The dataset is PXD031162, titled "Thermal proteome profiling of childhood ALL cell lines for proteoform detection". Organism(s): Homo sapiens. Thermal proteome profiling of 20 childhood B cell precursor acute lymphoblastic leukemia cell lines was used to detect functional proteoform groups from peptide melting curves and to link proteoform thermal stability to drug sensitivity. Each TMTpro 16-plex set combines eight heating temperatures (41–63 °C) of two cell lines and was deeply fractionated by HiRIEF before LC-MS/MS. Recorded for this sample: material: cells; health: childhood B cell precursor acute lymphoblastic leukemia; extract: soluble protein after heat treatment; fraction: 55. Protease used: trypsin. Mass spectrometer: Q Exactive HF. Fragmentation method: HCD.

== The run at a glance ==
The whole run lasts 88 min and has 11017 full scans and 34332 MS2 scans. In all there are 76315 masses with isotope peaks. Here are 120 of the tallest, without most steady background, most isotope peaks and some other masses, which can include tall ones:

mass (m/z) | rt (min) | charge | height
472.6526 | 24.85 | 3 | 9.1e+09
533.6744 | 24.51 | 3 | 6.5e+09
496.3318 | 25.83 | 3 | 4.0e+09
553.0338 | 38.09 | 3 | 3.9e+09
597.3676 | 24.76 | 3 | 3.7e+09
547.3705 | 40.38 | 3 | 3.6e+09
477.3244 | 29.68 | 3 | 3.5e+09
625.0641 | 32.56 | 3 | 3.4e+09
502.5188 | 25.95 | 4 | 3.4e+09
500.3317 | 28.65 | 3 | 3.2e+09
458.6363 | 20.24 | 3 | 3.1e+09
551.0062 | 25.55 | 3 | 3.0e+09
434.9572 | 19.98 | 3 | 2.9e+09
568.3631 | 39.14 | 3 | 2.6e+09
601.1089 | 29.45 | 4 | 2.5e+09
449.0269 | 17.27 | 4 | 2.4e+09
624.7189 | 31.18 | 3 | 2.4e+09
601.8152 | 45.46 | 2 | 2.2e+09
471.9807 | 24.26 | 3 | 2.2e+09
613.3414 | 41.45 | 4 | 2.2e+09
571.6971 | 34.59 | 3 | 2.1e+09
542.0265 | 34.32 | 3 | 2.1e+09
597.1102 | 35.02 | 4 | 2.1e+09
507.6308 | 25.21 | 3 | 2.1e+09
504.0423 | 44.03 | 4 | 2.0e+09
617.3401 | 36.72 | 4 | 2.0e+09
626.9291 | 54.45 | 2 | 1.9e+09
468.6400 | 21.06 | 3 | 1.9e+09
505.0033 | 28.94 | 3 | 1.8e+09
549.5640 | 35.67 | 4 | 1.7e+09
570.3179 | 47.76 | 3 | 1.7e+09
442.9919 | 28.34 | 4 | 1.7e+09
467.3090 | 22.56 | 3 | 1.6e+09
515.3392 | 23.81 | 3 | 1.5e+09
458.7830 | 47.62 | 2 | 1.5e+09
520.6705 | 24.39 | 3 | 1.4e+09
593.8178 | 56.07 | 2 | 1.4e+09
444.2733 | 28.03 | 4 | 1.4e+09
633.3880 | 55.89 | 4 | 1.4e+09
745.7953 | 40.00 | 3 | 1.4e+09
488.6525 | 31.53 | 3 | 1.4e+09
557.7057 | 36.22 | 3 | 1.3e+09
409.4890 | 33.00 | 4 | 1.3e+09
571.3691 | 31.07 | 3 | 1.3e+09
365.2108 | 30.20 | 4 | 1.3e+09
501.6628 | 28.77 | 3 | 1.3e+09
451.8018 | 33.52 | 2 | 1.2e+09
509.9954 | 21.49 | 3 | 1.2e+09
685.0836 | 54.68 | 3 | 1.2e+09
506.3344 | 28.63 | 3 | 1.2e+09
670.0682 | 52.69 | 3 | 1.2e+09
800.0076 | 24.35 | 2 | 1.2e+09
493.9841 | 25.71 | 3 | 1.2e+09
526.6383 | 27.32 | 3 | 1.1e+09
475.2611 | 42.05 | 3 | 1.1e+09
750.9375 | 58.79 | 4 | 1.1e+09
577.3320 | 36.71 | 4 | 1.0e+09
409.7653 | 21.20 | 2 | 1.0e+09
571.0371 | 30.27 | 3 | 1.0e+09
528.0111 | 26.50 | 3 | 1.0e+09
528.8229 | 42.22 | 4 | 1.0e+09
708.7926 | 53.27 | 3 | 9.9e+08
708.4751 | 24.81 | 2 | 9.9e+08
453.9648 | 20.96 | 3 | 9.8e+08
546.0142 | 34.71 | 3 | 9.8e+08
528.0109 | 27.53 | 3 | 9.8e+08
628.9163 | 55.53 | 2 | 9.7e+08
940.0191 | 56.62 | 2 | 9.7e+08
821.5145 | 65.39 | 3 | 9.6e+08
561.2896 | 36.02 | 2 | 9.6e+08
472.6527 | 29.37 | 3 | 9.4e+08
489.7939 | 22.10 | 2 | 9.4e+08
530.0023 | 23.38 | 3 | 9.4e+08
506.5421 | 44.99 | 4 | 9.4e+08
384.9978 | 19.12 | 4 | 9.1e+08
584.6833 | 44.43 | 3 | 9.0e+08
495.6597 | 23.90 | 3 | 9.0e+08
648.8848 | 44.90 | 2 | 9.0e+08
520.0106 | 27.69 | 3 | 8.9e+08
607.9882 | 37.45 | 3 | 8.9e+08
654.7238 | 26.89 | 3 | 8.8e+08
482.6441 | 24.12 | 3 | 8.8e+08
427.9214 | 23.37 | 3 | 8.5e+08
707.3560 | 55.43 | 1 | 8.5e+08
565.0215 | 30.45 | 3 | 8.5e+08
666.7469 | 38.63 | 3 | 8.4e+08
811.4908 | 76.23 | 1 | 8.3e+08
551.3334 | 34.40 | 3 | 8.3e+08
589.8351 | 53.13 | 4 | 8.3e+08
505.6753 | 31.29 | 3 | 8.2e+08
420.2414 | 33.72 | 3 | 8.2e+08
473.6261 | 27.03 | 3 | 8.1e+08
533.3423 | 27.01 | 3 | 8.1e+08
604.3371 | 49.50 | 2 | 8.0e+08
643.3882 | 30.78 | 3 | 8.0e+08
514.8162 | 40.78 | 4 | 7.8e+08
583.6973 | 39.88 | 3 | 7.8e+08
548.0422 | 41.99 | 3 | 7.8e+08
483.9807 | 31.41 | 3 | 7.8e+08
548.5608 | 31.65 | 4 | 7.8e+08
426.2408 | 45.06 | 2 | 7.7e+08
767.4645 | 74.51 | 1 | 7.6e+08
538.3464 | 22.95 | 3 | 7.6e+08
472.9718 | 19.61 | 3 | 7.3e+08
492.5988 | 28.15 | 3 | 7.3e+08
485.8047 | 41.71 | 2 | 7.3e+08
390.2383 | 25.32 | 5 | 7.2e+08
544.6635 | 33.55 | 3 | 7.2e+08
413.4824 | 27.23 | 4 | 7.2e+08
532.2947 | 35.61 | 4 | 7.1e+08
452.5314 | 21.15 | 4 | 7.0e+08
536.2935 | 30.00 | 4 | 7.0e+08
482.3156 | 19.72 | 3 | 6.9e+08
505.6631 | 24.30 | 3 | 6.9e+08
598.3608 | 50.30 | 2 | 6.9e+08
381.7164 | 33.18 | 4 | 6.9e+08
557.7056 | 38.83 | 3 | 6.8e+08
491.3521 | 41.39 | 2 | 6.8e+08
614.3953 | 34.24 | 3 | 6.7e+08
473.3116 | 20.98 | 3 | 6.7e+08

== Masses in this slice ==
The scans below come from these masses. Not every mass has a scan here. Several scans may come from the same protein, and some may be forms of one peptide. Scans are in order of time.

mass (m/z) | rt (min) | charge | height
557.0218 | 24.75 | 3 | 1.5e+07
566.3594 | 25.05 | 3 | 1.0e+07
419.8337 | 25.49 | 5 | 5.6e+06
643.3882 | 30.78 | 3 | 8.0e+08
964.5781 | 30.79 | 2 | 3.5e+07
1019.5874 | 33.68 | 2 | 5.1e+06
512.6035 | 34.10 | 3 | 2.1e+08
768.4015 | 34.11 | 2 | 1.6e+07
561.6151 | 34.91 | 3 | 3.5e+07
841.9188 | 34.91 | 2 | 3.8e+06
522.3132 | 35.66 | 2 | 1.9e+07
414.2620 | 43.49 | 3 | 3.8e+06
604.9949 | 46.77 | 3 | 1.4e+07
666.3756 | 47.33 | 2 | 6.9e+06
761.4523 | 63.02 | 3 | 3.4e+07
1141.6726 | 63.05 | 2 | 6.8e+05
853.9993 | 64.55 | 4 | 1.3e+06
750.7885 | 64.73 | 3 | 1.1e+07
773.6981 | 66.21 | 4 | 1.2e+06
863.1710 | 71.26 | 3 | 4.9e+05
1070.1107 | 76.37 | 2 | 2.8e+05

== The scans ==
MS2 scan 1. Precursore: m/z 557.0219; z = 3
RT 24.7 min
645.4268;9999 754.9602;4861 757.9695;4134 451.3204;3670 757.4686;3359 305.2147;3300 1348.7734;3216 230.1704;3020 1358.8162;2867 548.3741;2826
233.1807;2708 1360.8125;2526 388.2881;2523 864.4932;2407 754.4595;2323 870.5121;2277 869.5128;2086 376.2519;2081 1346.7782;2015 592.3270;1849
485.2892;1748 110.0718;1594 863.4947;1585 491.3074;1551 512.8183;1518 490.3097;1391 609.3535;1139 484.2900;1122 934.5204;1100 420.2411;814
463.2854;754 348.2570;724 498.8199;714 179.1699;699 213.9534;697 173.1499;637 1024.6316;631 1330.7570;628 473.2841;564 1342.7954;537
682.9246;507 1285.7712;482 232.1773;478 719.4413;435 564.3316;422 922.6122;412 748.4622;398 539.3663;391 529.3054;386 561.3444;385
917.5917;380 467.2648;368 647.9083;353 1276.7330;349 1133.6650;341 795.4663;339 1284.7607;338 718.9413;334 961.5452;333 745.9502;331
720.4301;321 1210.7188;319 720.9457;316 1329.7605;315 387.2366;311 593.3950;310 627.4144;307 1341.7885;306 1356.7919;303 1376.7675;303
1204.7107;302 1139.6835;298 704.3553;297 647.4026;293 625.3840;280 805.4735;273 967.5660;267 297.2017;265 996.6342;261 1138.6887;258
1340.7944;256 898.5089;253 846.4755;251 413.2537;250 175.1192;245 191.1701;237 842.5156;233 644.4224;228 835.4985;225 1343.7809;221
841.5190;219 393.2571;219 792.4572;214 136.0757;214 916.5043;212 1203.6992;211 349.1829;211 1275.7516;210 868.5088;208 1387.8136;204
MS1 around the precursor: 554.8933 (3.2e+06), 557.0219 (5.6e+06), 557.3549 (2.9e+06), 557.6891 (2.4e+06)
Ranking: {"(+304.21)-ASEK(+304.21)PPK(+304.21)": 0.99}
Protein: Ubiquitin carboxyl-terminal hydrolase 5 (USP5, P45974)
Peak labels: 451.3204 = y1; 548.3741 = y2; 645.4268 = y3; 539.3663 = y4(2+); 647.4026 = y6(2+); 376.2519 = b1; 463.2854 = b2; 592.3270 = b3; 1024.6316 = b4; 512.8183 = b4(2+); 561.3444 = b5(2+); 627.4144 = y3-H2O; 348.2570 = a1; 564.3316 = a3; 996.6342 = a4; 305.2147 = intact tag; 647.9083 = y6(2+) isotope

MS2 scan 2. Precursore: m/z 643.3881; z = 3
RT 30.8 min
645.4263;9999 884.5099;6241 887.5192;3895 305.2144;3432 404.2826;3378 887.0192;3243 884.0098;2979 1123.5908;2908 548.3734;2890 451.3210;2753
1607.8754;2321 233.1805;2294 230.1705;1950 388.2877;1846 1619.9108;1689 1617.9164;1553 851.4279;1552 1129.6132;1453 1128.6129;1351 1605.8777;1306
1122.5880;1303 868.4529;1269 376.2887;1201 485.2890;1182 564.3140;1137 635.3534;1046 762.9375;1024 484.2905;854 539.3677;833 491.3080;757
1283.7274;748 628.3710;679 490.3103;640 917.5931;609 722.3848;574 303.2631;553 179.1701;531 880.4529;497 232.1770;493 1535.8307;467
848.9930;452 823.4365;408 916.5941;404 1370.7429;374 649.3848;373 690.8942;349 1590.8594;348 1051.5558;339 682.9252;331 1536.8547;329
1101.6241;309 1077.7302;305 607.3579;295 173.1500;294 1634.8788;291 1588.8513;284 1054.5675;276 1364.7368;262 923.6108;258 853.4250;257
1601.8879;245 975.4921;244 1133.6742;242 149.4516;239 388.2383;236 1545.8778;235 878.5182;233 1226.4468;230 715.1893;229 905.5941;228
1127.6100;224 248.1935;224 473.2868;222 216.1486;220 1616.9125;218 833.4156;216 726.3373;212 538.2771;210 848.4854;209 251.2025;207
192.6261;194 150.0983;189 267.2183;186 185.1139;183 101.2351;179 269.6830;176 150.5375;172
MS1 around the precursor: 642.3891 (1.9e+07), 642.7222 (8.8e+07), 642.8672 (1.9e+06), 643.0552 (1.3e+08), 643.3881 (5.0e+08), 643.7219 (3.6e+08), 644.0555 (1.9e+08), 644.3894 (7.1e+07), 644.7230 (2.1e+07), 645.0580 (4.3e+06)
Compared with scan 1, this peptide measures about 259.10 Da heavier. Recurring here: that scan's y1, y2, y3 and y4(2+). Moved by the same mass, divided by the ion's charge: scan 1's b1 to 635.3534 (b3 here), b2 to 722.3848 (b4 here), b3 to 851.4279 (b5 here), b4 to 1283.7274 (b6 here), b5(2+) to 690.8942 (b7(2+) here).
Ranking: {"(+304.21)-VC(+57.02)ASEK(+304.21)PPK(+304.21)": 0.99}
Protein: Ubiquitin carboxyl-terminal hydrolase 5 (USP5, P45974)
Peak labels: 451.3210 = y1; 548.3734 = y2; 645.4263 = y3; 1077.7302 = y4; 539.3677 = y4(2+); 682.9252 = y7(2+); 762.9375 = y8(2+); 404.2826 = b1; 564.3140 = b2; 635.3534 = b3; 722.3848 = b4; 851.4279 = b5; 1283.7274 = b6; 690.8942 = b7(2+); 833.4156 = b5-H2O; 376.2887 = a1; 607.3579 = a3; 823.4365 = a5; 649.3848 = internal-SEK(+304.21); 305.2144 = intact tag

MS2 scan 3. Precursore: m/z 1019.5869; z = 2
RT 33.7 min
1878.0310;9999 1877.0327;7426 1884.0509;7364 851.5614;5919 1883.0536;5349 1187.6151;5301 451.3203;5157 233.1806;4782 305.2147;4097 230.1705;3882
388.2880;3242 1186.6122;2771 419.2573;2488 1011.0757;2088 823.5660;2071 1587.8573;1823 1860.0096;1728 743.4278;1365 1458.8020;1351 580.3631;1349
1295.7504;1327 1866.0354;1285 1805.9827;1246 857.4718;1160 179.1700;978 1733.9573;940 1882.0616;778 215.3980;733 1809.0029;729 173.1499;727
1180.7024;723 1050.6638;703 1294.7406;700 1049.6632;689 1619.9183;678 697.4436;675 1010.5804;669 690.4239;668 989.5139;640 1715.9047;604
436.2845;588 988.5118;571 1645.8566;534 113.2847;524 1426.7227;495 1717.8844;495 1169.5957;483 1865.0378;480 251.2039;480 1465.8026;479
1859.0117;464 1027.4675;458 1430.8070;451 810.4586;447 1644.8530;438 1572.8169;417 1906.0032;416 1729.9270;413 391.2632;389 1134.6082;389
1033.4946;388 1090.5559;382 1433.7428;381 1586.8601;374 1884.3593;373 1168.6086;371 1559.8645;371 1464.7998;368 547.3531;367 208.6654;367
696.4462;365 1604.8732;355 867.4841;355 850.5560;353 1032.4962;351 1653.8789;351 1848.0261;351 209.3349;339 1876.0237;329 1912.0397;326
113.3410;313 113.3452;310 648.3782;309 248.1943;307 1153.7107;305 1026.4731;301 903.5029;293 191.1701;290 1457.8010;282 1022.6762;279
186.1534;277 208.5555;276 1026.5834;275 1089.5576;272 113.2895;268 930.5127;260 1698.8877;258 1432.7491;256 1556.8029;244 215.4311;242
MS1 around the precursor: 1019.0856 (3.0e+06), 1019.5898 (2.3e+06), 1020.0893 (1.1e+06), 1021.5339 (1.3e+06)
Ranking: {"(+304.21)-NK(+304.21)PTMNYEK(+304.21) at M+1": 0.99}
Protein: GA-binding protein alpha chain (GABPA, Q06546)
Peak labels: 451.3203 = y1; 580.3631 = y2; 743.4278 = y3; 857.4718 = y4; 988.5118 = y5; 1089.5576 = y6; 1186.6122 = y7; 419.2573 = b1; 851.5614 = b2; 1049.6632 = b4; 1180.7024 = b5; 1294.7406 = b6; 1457.8010 = b7; 1586.8601 = b8; 1168.6086 = y7-H2O; 1169.5957 = y7-NH3; 391.2632 = a1; 823.5660 = a2; 1010.5804 = prec-NH3(2+); 305.2147 = intact tag; 989.5139 = y5 isotope; 1011.0757 = prec-NH3(2+) isotope; 1050.6638 = b4 isotope; 1090.5559 = y6 isotope; 1187.6151 = y7 isotope; 1295.7504 = b6 isotope; 1458.8020 = b7 isotope; 1587.8573 = b8 isotope

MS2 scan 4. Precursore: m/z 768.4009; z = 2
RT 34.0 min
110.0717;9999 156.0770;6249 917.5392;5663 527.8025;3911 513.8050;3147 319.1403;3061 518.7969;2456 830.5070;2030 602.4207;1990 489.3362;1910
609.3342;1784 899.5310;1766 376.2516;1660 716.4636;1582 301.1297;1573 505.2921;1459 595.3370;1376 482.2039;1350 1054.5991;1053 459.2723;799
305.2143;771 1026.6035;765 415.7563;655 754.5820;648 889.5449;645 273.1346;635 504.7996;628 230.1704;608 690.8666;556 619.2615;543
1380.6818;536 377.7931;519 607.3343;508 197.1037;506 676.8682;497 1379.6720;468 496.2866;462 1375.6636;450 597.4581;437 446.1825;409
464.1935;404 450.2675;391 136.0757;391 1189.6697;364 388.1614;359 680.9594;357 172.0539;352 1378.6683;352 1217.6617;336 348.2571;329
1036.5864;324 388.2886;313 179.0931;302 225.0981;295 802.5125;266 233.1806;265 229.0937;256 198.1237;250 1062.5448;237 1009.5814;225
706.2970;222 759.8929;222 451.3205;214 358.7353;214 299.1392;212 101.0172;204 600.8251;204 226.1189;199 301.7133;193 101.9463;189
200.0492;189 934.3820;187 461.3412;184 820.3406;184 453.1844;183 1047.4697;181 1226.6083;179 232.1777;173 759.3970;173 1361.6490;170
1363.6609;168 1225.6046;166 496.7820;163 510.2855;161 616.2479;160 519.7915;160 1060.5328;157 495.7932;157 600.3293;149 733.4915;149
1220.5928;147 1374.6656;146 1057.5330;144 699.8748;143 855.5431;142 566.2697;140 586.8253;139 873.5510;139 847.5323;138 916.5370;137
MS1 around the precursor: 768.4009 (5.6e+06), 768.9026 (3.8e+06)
Ranking: {"(+304.21)-ALLNNSHYYH": 0.99}
Protein: Dihydrolipoyl dehydrogenase, mitochondrial (DLD, P09622)
Peak labels: 156.0770 = y1; 319.1403 = y2; 482.2039 = y3; 619.2615 = y4; 706.2970 = y5; 820.3406 = y6; 934.3820 = y7; 1047.4697 = y8; 376.2516 = b1; 489.3362 = b2; 602.4207 = b3; 716.4636 = b4; 830.5070 = b5; 917.5392 = b6; 1054.5991 = b7; 527.8025 = b7(2+); 1217.6617 = b8; 609.3342 = b8(2+); 690.8666 = b9(2+); 301.1297 = y2-H2O; 464.1935 = y3-H2O; 899.5310 = b6-H2O; 1036.5864 = b7-H2O; 518.7969 = b7-H2O(2+); 600.3293 = b8-H2O(2+); 600.8251 = b8-NH3(2+); 348.2571 = a1; 461.3412 = a2; 802.5125 = a5; 889.5449 = a6; 1026.6035 = a7; 1189.6697 = a8; 759.3970 = prec-H2O(2+); 759.8929 = prec-NH3(2+); 197.1037 = internal-SH-CO; 225.0981 = internal-SH; 229.0937 = internal-NN; 388.1614 = internal-SHY; 453.1844 = internal-NNSH; 110.0717 = imm(H); 136.0757 = imm(Y); 305.2143 = intact tag

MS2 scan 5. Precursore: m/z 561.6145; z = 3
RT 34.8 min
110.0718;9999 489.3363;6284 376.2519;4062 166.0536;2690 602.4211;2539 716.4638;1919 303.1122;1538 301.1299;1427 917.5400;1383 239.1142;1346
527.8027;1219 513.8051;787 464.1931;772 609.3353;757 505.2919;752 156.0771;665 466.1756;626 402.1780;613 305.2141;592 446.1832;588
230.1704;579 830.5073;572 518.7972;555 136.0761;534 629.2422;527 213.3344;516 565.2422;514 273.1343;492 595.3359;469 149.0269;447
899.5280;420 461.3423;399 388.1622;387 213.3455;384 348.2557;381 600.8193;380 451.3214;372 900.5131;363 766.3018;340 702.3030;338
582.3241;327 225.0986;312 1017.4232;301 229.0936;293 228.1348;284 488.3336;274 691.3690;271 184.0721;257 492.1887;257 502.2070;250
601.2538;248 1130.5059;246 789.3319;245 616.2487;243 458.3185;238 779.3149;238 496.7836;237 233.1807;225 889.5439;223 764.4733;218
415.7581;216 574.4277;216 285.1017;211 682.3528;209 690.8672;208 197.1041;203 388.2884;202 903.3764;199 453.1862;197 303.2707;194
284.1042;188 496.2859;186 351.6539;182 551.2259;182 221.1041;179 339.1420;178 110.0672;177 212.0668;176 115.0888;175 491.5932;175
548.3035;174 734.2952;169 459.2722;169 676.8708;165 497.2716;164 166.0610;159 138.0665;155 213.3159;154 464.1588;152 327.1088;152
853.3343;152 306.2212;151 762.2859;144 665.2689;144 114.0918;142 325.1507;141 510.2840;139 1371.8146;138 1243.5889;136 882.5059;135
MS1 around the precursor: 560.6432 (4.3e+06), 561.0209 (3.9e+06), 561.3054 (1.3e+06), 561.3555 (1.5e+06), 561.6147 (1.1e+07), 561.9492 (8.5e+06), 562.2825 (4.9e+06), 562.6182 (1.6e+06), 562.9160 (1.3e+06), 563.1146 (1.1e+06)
Against scan 4, the neutral mass is about 147.03 Da heavier. Shared peaks include scan 4's b2, b3, b4, b5, b6, b7(2+), b8(2+) and b9(2+). Shifted by that mass: scan 4's y1 to 303.1122 (y2 here), y2 to 466.1756 (y3 here), y3 to 629.2422 (y4 here), y4 to 766.3018 (y5 here), y5 to 853.3343 (y6 here).
Ranking: {"(+304.21)-ALLNNSHYYHM(+15.99)": 0.99}
Protein: Dihydrolipoyl dehydrogenase, mitochondrial (DLD, P09622)
Peak labels: 166.0536 = y1; 303.1122 = y2; 466.1756 = y3; 629.2422 = y4; 766.3018 = y5; 853.3343 = y6; 376.2519 = b1; 489.3363 = b2; 602.4211 = b3; 716.4638 = b4; 830.5073 = b5; 917.5400 = b6; 527.8027 = b7(2+); 609.3353 = b8(2+); 690.8672 = b9(2+); 239.1142 = y2-CH4SO; 285.1017 = y2-H2O; 402.1780 = y3-CH4SO; 565.2422 = y4-CH4SO; 702.3030 = y5-CH4SO; 789.3319 = y6-CH4SO; 903.3764 = y7-CH4SO; 1017.4232 = y8-CH4SO; 1130.5059 = y9-CH4SO; 1243.5889 = y10-CH4SO; 899.5280 = b6-H2O; 900.5131 = b6-NH3; 518.7972 = b7-H2O(2+); 600.8193 = b8-NH3(2+); 682.3528 = b9-NH3(2+); 348.2557 = a1; 461.3423 = a2; 574.4277 = a3; 889.5439 = a6; 197.1041 = internal-SH-CO; 225.0986 = internal-SH; 228.1348 = internal-LN; 229.0936 = internal-NN; 273.1343 = internal-HY-CO; 301.1299 = internal-HY; 339.1420 = internal-NSH; 388.1622 = internal-SHY; 453.1862 = internal-NNSH; 464.1931 = internal-HYY; 502.2070 = internal-NSHY; 551.2259 = internal-SHYY; 601.2538 = internal-HYYH; 110.0718 = imm(H); 136.0761 = imm(Y); 305.2141 = intact tag; 691.3690 = b9(2+) isotope

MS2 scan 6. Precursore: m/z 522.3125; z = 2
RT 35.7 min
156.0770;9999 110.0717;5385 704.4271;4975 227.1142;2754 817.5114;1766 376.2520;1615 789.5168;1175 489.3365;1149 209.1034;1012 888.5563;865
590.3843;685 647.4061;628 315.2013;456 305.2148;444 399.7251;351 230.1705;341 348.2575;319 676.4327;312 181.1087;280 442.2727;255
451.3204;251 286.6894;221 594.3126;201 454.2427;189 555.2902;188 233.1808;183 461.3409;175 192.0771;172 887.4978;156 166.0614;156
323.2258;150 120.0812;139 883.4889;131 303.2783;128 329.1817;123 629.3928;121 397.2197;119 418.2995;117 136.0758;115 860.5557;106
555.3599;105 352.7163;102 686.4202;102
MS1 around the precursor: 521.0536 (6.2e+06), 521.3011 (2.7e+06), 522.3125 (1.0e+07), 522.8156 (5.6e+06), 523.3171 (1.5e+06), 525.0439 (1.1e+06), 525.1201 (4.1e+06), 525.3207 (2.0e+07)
Ranking: {"(+304.21)-ALTGGIAH": 0.99}
Protein: Dihydrolipoyl dehydrogenase, mitochondrial (DLD, P09622)
Peak labels: 156.0770 = y1; 227.1142 = y2; 397.2197 = y4; 454.2427 = y5; 555.2902 = y6; 376.2520 = b1; 489.3365 = b2; 590.3843 = b3; 647.4061 = b4; 704.4271 = b5; 817.5114 = b6; 888.5563 = b7; 209.1034 = y2-H2O; 629.3928 = b4-H2O; 686.4202 = b5-H2O; 348.2575 = a1; 461.3409 = a2; 676.4327 = a5; 789.5168 = a6; 860.5557 = a7; 329.1817 = internal-LTGG; 110.0717 = imm(H); 305.2148 = intact tag

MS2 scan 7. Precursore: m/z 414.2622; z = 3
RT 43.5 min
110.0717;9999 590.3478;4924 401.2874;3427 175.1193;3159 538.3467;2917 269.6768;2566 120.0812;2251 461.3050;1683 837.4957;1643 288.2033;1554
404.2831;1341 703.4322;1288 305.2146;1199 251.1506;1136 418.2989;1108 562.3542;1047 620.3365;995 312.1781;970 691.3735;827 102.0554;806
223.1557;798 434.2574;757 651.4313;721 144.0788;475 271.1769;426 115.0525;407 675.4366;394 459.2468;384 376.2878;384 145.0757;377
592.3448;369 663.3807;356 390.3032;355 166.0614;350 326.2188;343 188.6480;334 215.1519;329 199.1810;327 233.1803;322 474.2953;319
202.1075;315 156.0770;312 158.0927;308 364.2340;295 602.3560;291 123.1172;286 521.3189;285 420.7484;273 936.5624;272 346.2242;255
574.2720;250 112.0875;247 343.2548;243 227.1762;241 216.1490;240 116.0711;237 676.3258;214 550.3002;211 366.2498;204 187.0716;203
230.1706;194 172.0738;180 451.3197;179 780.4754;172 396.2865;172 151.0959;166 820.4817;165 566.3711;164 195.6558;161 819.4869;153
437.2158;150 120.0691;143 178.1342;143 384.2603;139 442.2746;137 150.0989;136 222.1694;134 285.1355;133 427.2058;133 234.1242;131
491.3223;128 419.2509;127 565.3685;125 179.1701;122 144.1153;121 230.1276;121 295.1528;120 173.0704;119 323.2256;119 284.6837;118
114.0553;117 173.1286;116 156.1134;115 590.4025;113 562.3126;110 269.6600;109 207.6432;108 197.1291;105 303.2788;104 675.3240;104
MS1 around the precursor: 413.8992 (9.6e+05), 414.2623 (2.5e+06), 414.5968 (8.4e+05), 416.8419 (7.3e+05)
Ranking: {"(+304.21)-VGEIHLLR": 0.99}
Protein: Signal transducer and activator of transcription 6 (STAT6, P42226)
Peak labels: 175.1193 = y1; 288.2033 = y2; 401.2874 = y3; 538.3467 = y4; 269.6768 = y4(2+); 651.4313 = y5; 326.2188 = y5(2+); 780.4754 = y6; 837.4957 = y7; 419.2509 = y7(2+); 404.2831 = b1; 461.3050 = b2; 590.3478 = b3; 703.4322 = b4; 420.7484 = b5(2+); 158.0927 = y1-NH3; 271.1769 = y2-NH3; 384.2603 = y3-NH3; 521.3189 = y4-NH3; 819.4869 = y7-H2O; 376.2878 = a1; 562.3542 = a3; 675.4366 = a4; 187.0716 = internal-GE; 199.1810 = internal-LL-CO; 223.1557 = internal-IH-CO; 227.1762 = internal-LL; 251.1506 = internal-IH; 364.2340 = internal-IHL; 437.2158 = internal-GEIH; 102.0554 = imm(E); 110.0717 = imm(H); 112.0875 = imm(R-NH3); 305.2146 = intact tag

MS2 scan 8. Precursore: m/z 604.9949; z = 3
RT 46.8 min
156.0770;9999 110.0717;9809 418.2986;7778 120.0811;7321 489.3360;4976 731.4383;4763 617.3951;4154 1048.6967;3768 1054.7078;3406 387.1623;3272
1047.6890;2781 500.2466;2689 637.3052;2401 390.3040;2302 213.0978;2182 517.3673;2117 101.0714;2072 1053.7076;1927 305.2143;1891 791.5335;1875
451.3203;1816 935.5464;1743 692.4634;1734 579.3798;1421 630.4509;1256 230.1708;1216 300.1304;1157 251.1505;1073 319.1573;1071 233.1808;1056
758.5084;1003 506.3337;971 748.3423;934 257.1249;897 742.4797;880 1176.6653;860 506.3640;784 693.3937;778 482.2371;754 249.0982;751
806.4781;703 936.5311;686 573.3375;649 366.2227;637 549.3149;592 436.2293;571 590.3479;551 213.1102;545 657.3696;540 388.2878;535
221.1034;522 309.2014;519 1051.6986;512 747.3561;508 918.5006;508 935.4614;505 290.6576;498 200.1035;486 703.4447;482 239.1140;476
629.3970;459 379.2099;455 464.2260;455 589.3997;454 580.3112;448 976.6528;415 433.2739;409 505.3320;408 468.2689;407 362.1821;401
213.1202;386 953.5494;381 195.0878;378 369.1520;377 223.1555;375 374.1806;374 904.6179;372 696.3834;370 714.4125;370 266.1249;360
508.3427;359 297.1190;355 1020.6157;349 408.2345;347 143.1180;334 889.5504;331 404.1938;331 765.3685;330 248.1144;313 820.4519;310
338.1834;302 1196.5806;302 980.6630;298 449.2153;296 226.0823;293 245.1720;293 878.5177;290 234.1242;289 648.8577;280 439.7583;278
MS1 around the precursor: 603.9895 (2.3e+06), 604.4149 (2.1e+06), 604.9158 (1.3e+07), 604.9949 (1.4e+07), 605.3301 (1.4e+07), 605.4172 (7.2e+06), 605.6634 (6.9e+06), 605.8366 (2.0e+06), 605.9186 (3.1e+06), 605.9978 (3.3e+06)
Ranking: {"(+304.21)-IAQNFGLQHLSSGH": 0.99}
Protein: Adenylate kinase 4, mitochondrial (AK4, P27144)
Peak labels: 156.0770 = y1; 213.0978 = y2; 300.1304 = y3; 387.1623 = y4; 500.2466 = y5; 637.3052 = y6; 319.1573 = y6(2+); 765.3685 = y7; 935.4614 = y9; 1196.5806 = y11; 418.2986 = b1; 489.3360 = b2; 617.3951 = b3; 731.4383 = b4; 1176.6653 = b8; 657.3696 = b9(2+); 195.0878 = y2-H2O; 369.1520 = y4-H2O; 482.2371 = y5-H2O; 747.3561 = y7-H2O; 748.3423 = y7-NH3; 374.1806 = y7-H2O(2+); 714.4125 = b4-NH3; 918.5006 = b6-NH3; 648.8577 = b9-NH3(2+); 820.4519 = b13-H2O(2+); 390.3040 = a1; 589.3997 = a3; 703.4447 = a4; 200.1035 = internal-AQ; 223.1555 = internal-HL-CO; 251.1505 = internal-HL; 266.1249 = internal-QH; 338.1834 = internal-HLS; 379.2099 = internal-LQH; 436.2293 = internal-GLQH; 101.0714 = imm(Q); 110.0717 = imm(H); 120.0811 = imm(F); 305.2143 = intact tag

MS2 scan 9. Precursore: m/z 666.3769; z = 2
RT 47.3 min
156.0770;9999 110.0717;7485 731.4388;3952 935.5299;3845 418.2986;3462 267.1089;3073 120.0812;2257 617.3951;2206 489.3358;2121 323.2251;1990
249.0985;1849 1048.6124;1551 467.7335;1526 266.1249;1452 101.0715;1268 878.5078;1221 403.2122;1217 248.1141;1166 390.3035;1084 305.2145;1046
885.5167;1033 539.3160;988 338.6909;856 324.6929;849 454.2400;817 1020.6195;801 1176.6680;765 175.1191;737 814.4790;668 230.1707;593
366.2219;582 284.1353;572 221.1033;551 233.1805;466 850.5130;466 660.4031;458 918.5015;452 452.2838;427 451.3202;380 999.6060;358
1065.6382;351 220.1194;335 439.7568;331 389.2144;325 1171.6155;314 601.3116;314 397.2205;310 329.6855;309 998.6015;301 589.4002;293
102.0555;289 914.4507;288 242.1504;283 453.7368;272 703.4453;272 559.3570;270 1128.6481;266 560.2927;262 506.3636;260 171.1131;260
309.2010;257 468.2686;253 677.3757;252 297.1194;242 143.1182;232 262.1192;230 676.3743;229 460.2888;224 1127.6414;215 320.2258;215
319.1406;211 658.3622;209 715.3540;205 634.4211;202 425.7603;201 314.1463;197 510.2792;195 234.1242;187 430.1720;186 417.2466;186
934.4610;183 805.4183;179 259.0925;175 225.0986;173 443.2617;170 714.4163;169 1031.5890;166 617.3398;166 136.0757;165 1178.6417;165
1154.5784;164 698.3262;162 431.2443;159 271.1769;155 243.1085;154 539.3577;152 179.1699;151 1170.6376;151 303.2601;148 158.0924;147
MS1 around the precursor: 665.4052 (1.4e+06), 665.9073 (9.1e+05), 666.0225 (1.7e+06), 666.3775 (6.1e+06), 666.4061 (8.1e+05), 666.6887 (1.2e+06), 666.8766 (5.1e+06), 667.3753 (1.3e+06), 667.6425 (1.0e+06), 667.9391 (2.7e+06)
Relative to scan 8, this peptide measures about 481.22 Da lighter. The peaks in common include that scan's b1, b2, b3, b4, b8 and y1. Moved by the same mass: that scan's y9 to 454.2400 (y4 here), y11 to 715.3540 (y6 here).
Ranking: {"(+304.21)-IAQNFGLQH": 0.99}
Protein: Adenylate kinase 4, mitochondrial (AK4, P27144)
Peak labels: 156.0770 = y1; 284.1353 = y2; 397.2205 = y3; 454.2400 = y4; 601.3116 = y5; 715.3540 = y6; 914.4507 = y8; 418.2986 = b1; 489.3358 = b2; 617.3951 = b3; 731.4388 = b4; 878.5078 = b5; 935.5299 = b6; 1048.6124 = b7; 1176.6680 = b8; 266.1249 = y2-H2O; 267.1089 = y2-NH3; 698.3262 = y6-NH3; 714.4163 = b4-NH3; 918.5015 = b6-NH3; 1031.5890 = b7-NH3; 390.3035 = a1; 589.4002 = a3; 703.4453 = a4; 850.5130 = a5; 1020.6195 = a7; 143.1182 = internal-GL-CO; 171.1131 = internal-GL; 234.1242 = internal-NF-CO; 242.1504 = internal-LQ; 243.1085 = internal-QN; 262.1192 = internal-NF; 314.1463 = internal-AQN; 319.1406 = internal-NFG; 101.0715 = imm(Q); 110.0717 = imm(H); 120.0812 = imm(F); 305.2145 = intact tag

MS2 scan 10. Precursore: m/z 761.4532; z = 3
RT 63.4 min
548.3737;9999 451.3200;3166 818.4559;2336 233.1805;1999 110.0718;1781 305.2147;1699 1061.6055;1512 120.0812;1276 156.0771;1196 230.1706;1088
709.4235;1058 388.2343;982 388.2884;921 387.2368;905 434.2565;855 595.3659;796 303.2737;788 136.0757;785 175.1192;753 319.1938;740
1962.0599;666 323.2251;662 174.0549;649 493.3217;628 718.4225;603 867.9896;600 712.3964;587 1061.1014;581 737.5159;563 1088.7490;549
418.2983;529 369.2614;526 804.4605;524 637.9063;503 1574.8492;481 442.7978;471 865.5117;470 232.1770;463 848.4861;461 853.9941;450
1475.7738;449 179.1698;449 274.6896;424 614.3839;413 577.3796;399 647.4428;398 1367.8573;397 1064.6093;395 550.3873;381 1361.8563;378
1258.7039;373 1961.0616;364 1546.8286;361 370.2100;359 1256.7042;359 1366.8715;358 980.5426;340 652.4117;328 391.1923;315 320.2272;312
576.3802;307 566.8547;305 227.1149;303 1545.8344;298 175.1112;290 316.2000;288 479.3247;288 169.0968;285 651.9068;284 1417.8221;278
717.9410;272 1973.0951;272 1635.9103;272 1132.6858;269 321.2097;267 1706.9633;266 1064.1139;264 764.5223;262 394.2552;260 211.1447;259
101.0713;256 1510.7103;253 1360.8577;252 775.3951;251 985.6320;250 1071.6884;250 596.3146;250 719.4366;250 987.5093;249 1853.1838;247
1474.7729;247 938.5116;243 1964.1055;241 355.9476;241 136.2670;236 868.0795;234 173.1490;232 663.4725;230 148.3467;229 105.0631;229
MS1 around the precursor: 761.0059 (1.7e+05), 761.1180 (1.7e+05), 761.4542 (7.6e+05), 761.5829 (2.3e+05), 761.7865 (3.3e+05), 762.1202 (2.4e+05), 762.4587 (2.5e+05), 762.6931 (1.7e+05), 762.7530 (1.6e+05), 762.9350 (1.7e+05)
Ranking: {"(+304.21)-K(+304.21)FTFGLDW(+31.99)VPK(+304.21)": 0.90}
Protein: Ubiquitin carboxyl-terminal hydrolase 5 (USP5, P45974) (or a close relative)
Peak labels: 451.3200 = y1; 548.3737 = y2; 274.6896 = y2(2+); 647.4428 = y3; 865.5117 = y4; 980.5426 = y5; 1545.8344 = y10; 737.5159 = b1; 369.2614 = b1(2+); 442.7978 = b2(2+); 985.6320 = b3; 493.3217 = b3(2+); 566.8547 = b4(2+); 595.3659 = b5(2+); 651.9068 = b6(2+); 1417.8221 = b7; 709.4235 = b7(2+); 1635.9103 = b8; 818.4559 = b8(2+); 867.9896 = b9(2+); 848.4861 = y4-NH3; 120.0812 = imm(F); 305.2147 = intact tag; 652.4117 = b6(2+) isotope; 1546.8286 = y10 isotope

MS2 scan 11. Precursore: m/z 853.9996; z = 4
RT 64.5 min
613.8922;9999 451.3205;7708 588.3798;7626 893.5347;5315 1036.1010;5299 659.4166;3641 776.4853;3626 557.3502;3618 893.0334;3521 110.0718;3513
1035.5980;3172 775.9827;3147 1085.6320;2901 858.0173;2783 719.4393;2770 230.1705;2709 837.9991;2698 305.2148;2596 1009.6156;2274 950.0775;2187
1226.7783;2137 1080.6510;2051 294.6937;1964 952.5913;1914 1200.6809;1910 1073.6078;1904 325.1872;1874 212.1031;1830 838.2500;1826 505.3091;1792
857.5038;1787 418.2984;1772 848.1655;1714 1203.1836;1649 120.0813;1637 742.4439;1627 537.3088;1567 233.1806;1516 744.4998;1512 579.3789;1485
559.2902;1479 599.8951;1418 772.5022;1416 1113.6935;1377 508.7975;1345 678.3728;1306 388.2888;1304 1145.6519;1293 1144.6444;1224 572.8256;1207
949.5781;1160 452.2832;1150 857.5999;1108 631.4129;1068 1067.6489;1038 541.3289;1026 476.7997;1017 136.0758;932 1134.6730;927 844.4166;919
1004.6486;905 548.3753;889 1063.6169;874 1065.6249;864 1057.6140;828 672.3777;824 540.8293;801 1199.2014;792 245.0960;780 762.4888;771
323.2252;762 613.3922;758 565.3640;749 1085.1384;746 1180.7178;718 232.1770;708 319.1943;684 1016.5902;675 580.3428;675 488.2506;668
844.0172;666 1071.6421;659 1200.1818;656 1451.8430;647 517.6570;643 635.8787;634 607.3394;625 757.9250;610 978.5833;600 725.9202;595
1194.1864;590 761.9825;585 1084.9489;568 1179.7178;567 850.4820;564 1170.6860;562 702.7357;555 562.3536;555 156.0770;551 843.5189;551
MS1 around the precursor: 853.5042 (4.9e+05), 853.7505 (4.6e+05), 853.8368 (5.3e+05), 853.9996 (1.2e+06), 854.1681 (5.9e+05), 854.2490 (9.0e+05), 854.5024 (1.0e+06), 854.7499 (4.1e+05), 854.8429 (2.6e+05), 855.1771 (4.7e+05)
Ranking: {"(+304.21)-FQTK(+304.21)IPNIYAIGDVVAGPM(+15.99)LAHK(+304.21) at M+1": 0.98}
Protein: Dihydrolipoyl dehydrogenase, mitochondrial (DLD, P09622)
Peak labels: 451.3205 = y1; 588.3798 = y2; 294.6937 = y2(2+); 659.4166 = y3; 772.5022 = y4; 1016.5902 = y6; 508.7975 = y6(2+); 1073.6078 = y7; 537.3088 = y7(2+); 1144.6444 = y8; 572.8256 = y8(2+); 757.9250 = y12(2+); 452.2832 = b1; 580.3428 = b2; 1113.6935 = b4; 557.3502 = b4(2+); 1226.7783 = b5; 613.8922 = b5(2+); 719.4393 = b7(2+); 775.9827 = b8(2+); 893.0334 = b10(2+); 949.5781 = b11(2+); 1035.5980 = b13(2+); 1085.1384 = b14(2+); 1134.6730 = b15(2+); 952.5913 = y6-CH4SO; 476.7997 = y6-CH4SO(2+); 1009.6156 = y7-CH4SO; 505.3091 = y7-CH4SO(2+); 1080.6510 = y8-CH4SO; 540.8293 = y8-CH4SO(2+); 1179.7178 = y9-CH4SO; 725.9202 = y12-CH4SO(2+); 212.1031 = internal-PN; 245.0960 = internal-PM(+15.99); 325.1872 = internal-IPN; 488.2506 = internal-PNIY; 559.2902 = internal-PNIYA; 744.4998 = internal-TK(+304.21)IP; 110.0718 = imm(H); 120.0813 = imm(F); 136.0758 = imm(Y); 305.2148 = intact tag; 541.3289 = y8-CH4SO(2+) isotope; 776.4853 = b8(2+) isotope; 893.5347 = b10(2+) isotope; 950.0775 = b11(2+) isotope; 1036.1010 = b13(2+) isotope; 1085.6320 = b14(2+) isotope; 1145.6519 = y8 isotope; 1180.7178 = y9-CH4SO isotope

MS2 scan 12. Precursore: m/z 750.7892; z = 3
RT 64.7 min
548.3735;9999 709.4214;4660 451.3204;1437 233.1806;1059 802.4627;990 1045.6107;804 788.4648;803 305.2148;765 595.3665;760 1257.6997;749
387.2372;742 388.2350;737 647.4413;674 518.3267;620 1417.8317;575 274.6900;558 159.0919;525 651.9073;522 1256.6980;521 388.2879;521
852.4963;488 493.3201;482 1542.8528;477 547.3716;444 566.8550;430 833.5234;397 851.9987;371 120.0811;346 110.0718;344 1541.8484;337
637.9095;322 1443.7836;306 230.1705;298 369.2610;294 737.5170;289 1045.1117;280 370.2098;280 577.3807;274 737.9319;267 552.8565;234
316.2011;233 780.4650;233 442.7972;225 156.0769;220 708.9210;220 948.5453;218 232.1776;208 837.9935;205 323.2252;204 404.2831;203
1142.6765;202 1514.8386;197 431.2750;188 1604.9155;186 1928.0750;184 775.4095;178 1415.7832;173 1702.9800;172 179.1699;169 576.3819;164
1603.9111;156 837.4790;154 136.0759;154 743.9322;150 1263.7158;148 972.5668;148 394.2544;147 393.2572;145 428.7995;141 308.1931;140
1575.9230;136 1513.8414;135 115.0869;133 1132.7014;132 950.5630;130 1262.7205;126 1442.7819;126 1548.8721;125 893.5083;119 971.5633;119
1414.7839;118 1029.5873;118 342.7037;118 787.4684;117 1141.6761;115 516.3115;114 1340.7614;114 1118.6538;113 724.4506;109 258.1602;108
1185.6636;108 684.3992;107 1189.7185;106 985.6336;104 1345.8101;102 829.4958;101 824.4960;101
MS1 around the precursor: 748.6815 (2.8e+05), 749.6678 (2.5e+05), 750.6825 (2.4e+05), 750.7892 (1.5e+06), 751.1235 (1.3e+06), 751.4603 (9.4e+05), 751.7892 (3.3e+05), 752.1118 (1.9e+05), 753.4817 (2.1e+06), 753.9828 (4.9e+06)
Compared with scan 10, the neutral mass is about 31.99 Da lighter. Recurring here: that scan's b5(2+), b6(2+), b7, b7(2+), y1, y2, y2(2+) and y3. Shifted by that mass, divided by the ion's charge: scan 10's b8 to 1603.9111, b8(2+) to 802.4627, b9(2+) to 851.9987, y4 to 833.5234, y5 to 948.5453.
Ranking: {"(+304.21)-K(+304.21)FTFGLDWVPK(+304.21)": 0.99}
Protein: Ubiquitin carboxyl-terminal hydrolase 5 (USP5, P45974) (or a close relative)
Peak labels: 451.3204 = y1; 548.3735 = y2; 274.6900 = y2(2+); 647.4413 = y3; 833.5234 = y4; 948.5453 = y5; 1118.6538 = y7; 1513.8414 = y10; 737.5170 = b1; 369.2610 = b1(2+); 442.7972 = b2(2+); 985.6336 = b3; 493.3201 = b3(2+); 1132.7014 = b4; 566.8550 = b4(2+); 1189.7185 = b5; 595.3665 = b5(2+); 651.9073 = b6(2+); 1417.8317 = b7; 709.4214 = b7(2+); 1603.9111 = b8; 802.4627 = b8(2+); 1702.9800 = b9; 851.9987 = b9(2+); 1575.9230 = a8; 120.0811 = imm(F); 159.0919 = imm(W); 305.2148 = intact tag; 852.4963 = b9(2+) isotope; 1514.8386 = y10 isotope; 1604.9155 = b8 isotope

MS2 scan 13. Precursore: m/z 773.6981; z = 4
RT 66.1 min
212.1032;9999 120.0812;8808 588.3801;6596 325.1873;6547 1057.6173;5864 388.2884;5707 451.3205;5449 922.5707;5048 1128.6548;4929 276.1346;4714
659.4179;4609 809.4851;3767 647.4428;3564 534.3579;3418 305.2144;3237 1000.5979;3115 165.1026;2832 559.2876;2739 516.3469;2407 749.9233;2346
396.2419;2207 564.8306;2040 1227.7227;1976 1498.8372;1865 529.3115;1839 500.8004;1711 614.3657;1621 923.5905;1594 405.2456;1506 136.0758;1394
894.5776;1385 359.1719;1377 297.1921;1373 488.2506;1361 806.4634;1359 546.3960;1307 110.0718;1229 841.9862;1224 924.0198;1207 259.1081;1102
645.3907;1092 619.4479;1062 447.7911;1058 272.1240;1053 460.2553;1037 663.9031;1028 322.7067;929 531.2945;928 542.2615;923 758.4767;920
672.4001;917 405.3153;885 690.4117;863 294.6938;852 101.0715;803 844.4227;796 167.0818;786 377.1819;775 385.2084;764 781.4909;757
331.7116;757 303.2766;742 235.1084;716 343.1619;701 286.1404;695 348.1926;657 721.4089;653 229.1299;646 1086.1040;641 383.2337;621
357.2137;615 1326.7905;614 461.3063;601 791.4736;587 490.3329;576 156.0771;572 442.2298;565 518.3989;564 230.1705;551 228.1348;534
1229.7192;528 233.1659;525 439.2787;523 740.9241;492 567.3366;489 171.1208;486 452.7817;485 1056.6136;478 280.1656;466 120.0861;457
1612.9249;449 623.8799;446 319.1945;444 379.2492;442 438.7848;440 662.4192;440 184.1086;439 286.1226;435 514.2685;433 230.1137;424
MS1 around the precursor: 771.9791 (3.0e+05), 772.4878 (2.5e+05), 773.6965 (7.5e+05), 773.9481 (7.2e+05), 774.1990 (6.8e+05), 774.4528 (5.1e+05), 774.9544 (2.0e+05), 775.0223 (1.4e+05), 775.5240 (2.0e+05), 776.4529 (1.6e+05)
Ranking: {"FQTK(+304.21)IPNIYAIGDVVAGPMLAHK(+304.21)": 0.99}
Protein: Dihydrolipoyl dehydrogenase, mitochondrial (DLD, P09622)
Peak labels: 451.3205 = y1; 588.3801 = y2; 294.6938 = y2(2+); 659.4179 = y3; 1000.5979 = y6; 500.8004 = y6(2+); 1057.6173 = y7; 529.3115 = y7(2+); 1128.6548 = y8; 564.8306 = y8(2+); 1227.7227 = y9; 614.3657 = y9(2+); 1326.7905 = y10; 663.9031 = y10(2+); 721.4089 = y11(2+); 1498.8372 = y12; 749.9233 = y12(2+); 806.4634 = y13(2+); 841.9862 = y14(2+); 276.1346 = b2; 377.1819 = b3; 809.4851 = b4; 405.2456 = b4(2+); 922.5707 = b5; 567.3366 = b7(2+); 623.8799 = b8(2+); 740.9241 = b10(2+); 259.1081 = b2-NH3; 359.1719 = b3-H2O; 791.4736 = b4-H2O; 396.2419 = b4-H2O(2+); 452.7817 = b5-H2O(2+); 1229.7192 = b8-NH3; 924.0198 = b14-H2O(2+); 781.4909 = a4; 894.5776 = a5; 184.1086 = internal-PN-CO; 212.1032 = internal-PN; 228.1348 = internal-NI; 230.1137 = internal-QT; 235.1084 = internal-YA; 272.1240 = internal-GDV; 286.1226 = internal-GPM; 286.1404 = internal-IGD; 325.1873 = internal-IPN; 348.1926 = internal-IYA; 385.2084 = internal-IGDV; 488.2506 = internal-PNIY; 516.3469 = internal-TK(+304.21)-H2O; 518.3989 = internal-K(+304.21)I-CO; 534.3579 = internal-TK(+304.21); 546.3960 = internal-K(+304.21)I; 559.2876 = internal-PNIYA; 647.4428 = internal-TK(+304.21)I; 662.4192 = internal-QTK(+304.21); 101.0715 = imm(Q); 110.0718 = imm(H); 120.0812 = imm(F); 136.0758 = imm(Y); 305.2144 = intact tag

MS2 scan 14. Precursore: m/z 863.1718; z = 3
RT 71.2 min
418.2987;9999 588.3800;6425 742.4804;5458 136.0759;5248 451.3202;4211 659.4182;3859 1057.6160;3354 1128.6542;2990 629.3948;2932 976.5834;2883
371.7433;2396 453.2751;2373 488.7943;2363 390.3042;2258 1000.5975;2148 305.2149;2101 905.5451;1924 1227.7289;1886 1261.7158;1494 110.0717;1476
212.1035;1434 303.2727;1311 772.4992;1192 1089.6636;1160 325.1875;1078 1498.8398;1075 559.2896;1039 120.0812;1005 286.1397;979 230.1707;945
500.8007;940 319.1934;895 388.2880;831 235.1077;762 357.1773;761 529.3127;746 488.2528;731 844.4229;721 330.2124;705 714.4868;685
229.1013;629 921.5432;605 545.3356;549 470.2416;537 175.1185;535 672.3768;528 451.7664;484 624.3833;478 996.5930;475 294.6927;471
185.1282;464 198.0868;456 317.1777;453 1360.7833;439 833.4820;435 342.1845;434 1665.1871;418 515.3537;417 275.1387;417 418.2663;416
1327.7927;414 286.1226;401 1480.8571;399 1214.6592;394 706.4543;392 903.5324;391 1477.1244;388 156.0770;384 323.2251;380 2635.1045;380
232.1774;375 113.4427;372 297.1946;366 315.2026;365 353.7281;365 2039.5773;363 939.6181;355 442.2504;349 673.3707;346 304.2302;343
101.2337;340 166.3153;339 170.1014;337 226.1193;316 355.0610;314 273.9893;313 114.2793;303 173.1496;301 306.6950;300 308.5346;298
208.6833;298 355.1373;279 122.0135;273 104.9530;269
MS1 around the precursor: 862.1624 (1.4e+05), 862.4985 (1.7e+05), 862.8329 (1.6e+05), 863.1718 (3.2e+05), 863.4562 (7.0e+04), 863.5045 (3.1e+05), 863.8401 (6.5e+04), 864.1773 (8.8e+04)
Compared with scan 13, the neutral mass is about 504.27 Da lighter. Shared peaks include scan 13's y3, y6, y6(2+), y7, y7(2+), y8, y9 and y12. Shifted by that mass: that scan's b5 to 418.2987 (b1 here).
Ranking: {"(+304.21)-IPNIYAIGDVVAGPMLAHK(+304.21)": 0.99}
Protein: Dihydrolipoyl dehydrogenase, mitochondrial (DLD, P09622)
Peak labels: 451.3202 = y1; 588.3800 = y2; 294.6927 = y2(2+); 659.4182 = y3; 330.2124 = y3(2+); 772.4992 = y4; 1000.5975 = y6; 500.8007 = y6(2+); 1057.6160 = y7; 529.3127 = y7(2+); 1128.6542 = y8; 1227.7289 = y9; 1498.8398 = y12; 418.2987 = b1; 515.3537 = b2; 629.3948 = b3; 742.4804 = b4; 905.5451 = b5; 976.5834 = b6; 1089.6636 = b7; 1261.7158 = b9; 1360.7833 = b10; 390.3042 = a1; 714.4868 = a4; 185.1282 = internal-AI; 212.1035 = internal-PN; 226.1193 = internal-AGP; 229.1013 = internal-PM; 235.1077 = internal-YA; 286.1226 = internal-GPM; 286.1397 = internal-IGD; 325.1875 = internal-PNI; 342.1845 = internal-PML; 357.1773 = internal-AIGD; 488.2528 = internal-PNIY; 559.2896 = internal-PNIYA; 672.3768 = internal-PNIYAI; 110.0717 = imm(H); 136.0759 = imm(Y); 305.2149 = intact tag

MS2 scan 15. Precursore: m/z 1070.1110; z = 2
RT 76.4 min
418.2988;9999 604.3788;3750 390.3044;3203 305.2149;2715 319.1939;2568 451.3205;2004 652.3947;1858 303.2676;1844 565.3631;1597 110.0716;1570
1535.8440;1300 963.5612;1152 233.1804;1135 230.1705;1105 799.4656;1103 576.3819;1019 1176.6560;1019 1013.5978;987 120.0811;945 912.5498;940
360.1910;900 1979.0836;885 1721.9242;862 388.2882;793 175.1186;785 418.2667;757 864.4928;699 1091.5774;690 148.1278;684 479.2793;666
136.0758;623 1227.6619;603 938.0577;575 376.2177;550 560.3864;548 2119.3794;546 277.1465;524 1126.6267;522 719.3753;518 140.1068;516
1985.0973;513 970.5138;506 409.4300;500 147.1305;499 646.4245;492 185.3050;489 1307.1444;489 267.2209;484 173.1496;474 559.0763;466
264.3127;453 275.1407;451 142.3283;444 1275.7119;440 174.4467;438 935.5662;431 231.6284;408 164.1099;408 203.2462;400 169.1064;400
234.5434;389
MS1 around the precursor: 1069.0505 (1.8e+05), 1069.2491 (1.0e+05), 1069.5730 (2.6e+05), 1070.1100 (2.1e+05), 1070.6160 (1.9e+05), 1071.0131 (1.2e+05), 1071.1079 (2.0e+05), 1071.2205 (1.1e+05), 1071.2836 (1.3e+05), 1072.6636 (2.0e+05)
Ranking: {"(+304.21)-IWPYVYTLFSNK(+304.21)": 0.99}
Protein: Adenylate kinase 4, mitochondrial (AK4, P27144)
Peak labels: 451.3205 = y1; 565.3631 = y2; 652.3947 = y3; 799.4656 = y4; 912.5498 = y5; 1013.5978 = y6; 1176.6560 = y7; 1535.8440 = y10; 1721.9242 = y11; 418.2988 = b1; 604.3788 = b2; 864.4928 = b4; 963.5612 = b5; 1126.6267 = b6; 1227.6619 = b7; 390.3044 = a1; 576.3819 = a2; 935.5662 = a5; 360.1910 = internal-PYV; 120.0811 = imm(F); 136.0758 = imm(Y); 305.2149 = intact tag

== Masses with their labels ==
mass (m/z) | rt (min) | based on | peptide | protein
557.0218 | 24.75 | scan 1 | (+304.21)-ASEK(+304.21)PPK(+304.21) | USP5
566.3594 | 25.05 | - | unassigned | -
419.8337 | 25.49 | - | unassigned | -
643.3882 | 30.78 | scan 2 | (+304.21)-VC(+57.02)ASEK(+304.21)PPK(+304.21) | USP5
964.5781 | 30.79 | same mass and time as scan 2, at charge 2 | (+304.21)-VC(+57.02)ASEK(+304.21)PPK(+304.21) | USP5
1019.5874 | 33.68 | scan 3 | (+304.21)-NK(+304.21)PTMNYEK(+304.21) at M+1 | GABPA
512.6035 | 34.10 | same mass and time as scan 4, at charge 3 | (+304.21)-ALLNNSHYYH | DLD
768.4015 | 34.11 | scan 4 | (+304.21)-ALLNNSHYYH | DLD
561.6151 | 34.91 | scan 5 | (+304.21)-ALLNNSHYYHM(+15.99) | DLD
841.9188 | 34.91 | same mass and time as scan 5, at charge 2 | (+304.21)-ALLNNSHYYHM(+15.99) | DLD
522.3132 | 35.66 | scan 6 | (+304.21)-ALTGGIAH | DLD
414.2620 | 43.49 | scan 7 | (+304.21)-VGEIHLLR | STAT6
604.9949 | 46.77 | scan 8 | (+304.21)-IAQNFGLQHLSSGH | AK4
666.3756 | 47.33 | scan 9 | (+304.21)-IAQNFGLQH | AK4
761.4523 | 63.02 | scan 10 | (+304.21)-K(+304.21)FTFGLDW(+31.99)VPK(+304.21) | USP5 (or a close relative)
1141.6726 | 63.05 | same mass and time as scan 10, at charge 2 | (+304.21)-K(+304.21)FTFGLDW(+31.99)VPK(+304.21) | USP5 (or a close relative)
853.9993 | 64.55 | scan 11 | (+304.21)-FQTK(+304.21)IPNIYAIGDVVAGPM(+15.99)LAHK(+304.21) at M+1 | DLD
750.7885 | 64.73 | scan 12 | (+304.21)-K(+304.21)FTFGLDWVPK(+304.21) | USP5 (or a close relative)
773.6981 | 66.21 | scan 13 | FQTK(+304.21)IPNIYAIGDVVAGPMLAHK(+304.21) | DLD
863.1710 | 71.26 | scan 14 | (+304.21)-IPNIYAIGDVVAGPMLAHK(+304.21) | DLD
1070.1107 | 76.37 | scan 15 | (+304.21)-IWPYVYTLFSNK(+304.21) | AK4

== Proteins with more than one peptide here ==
- Scans 1, 2, 10 and 12: 3 peptides of Ubiquitin carboxyl-terminal hydrolase 5 (USP5, P45974). These scans cover residues 575-585 and 837-845 of its 858 residues. 1 of the peptides could also come from a close relative.
- Scans 4, 5, 6, 11, 13 and 14: 5 peptides of Dihydrolipoyl dehydrogenase, mitochondrial (DLD, P09622). These scans cover residues 90-100, 133-140 and 343-365 of its 509 residues.
- Scans 8, 9 and 15: 3 peptides of Adenylate kinase 4, mitochondrial (AK4, P27144). These scans cover residues 25-38 and 202-213 of its 223 residues.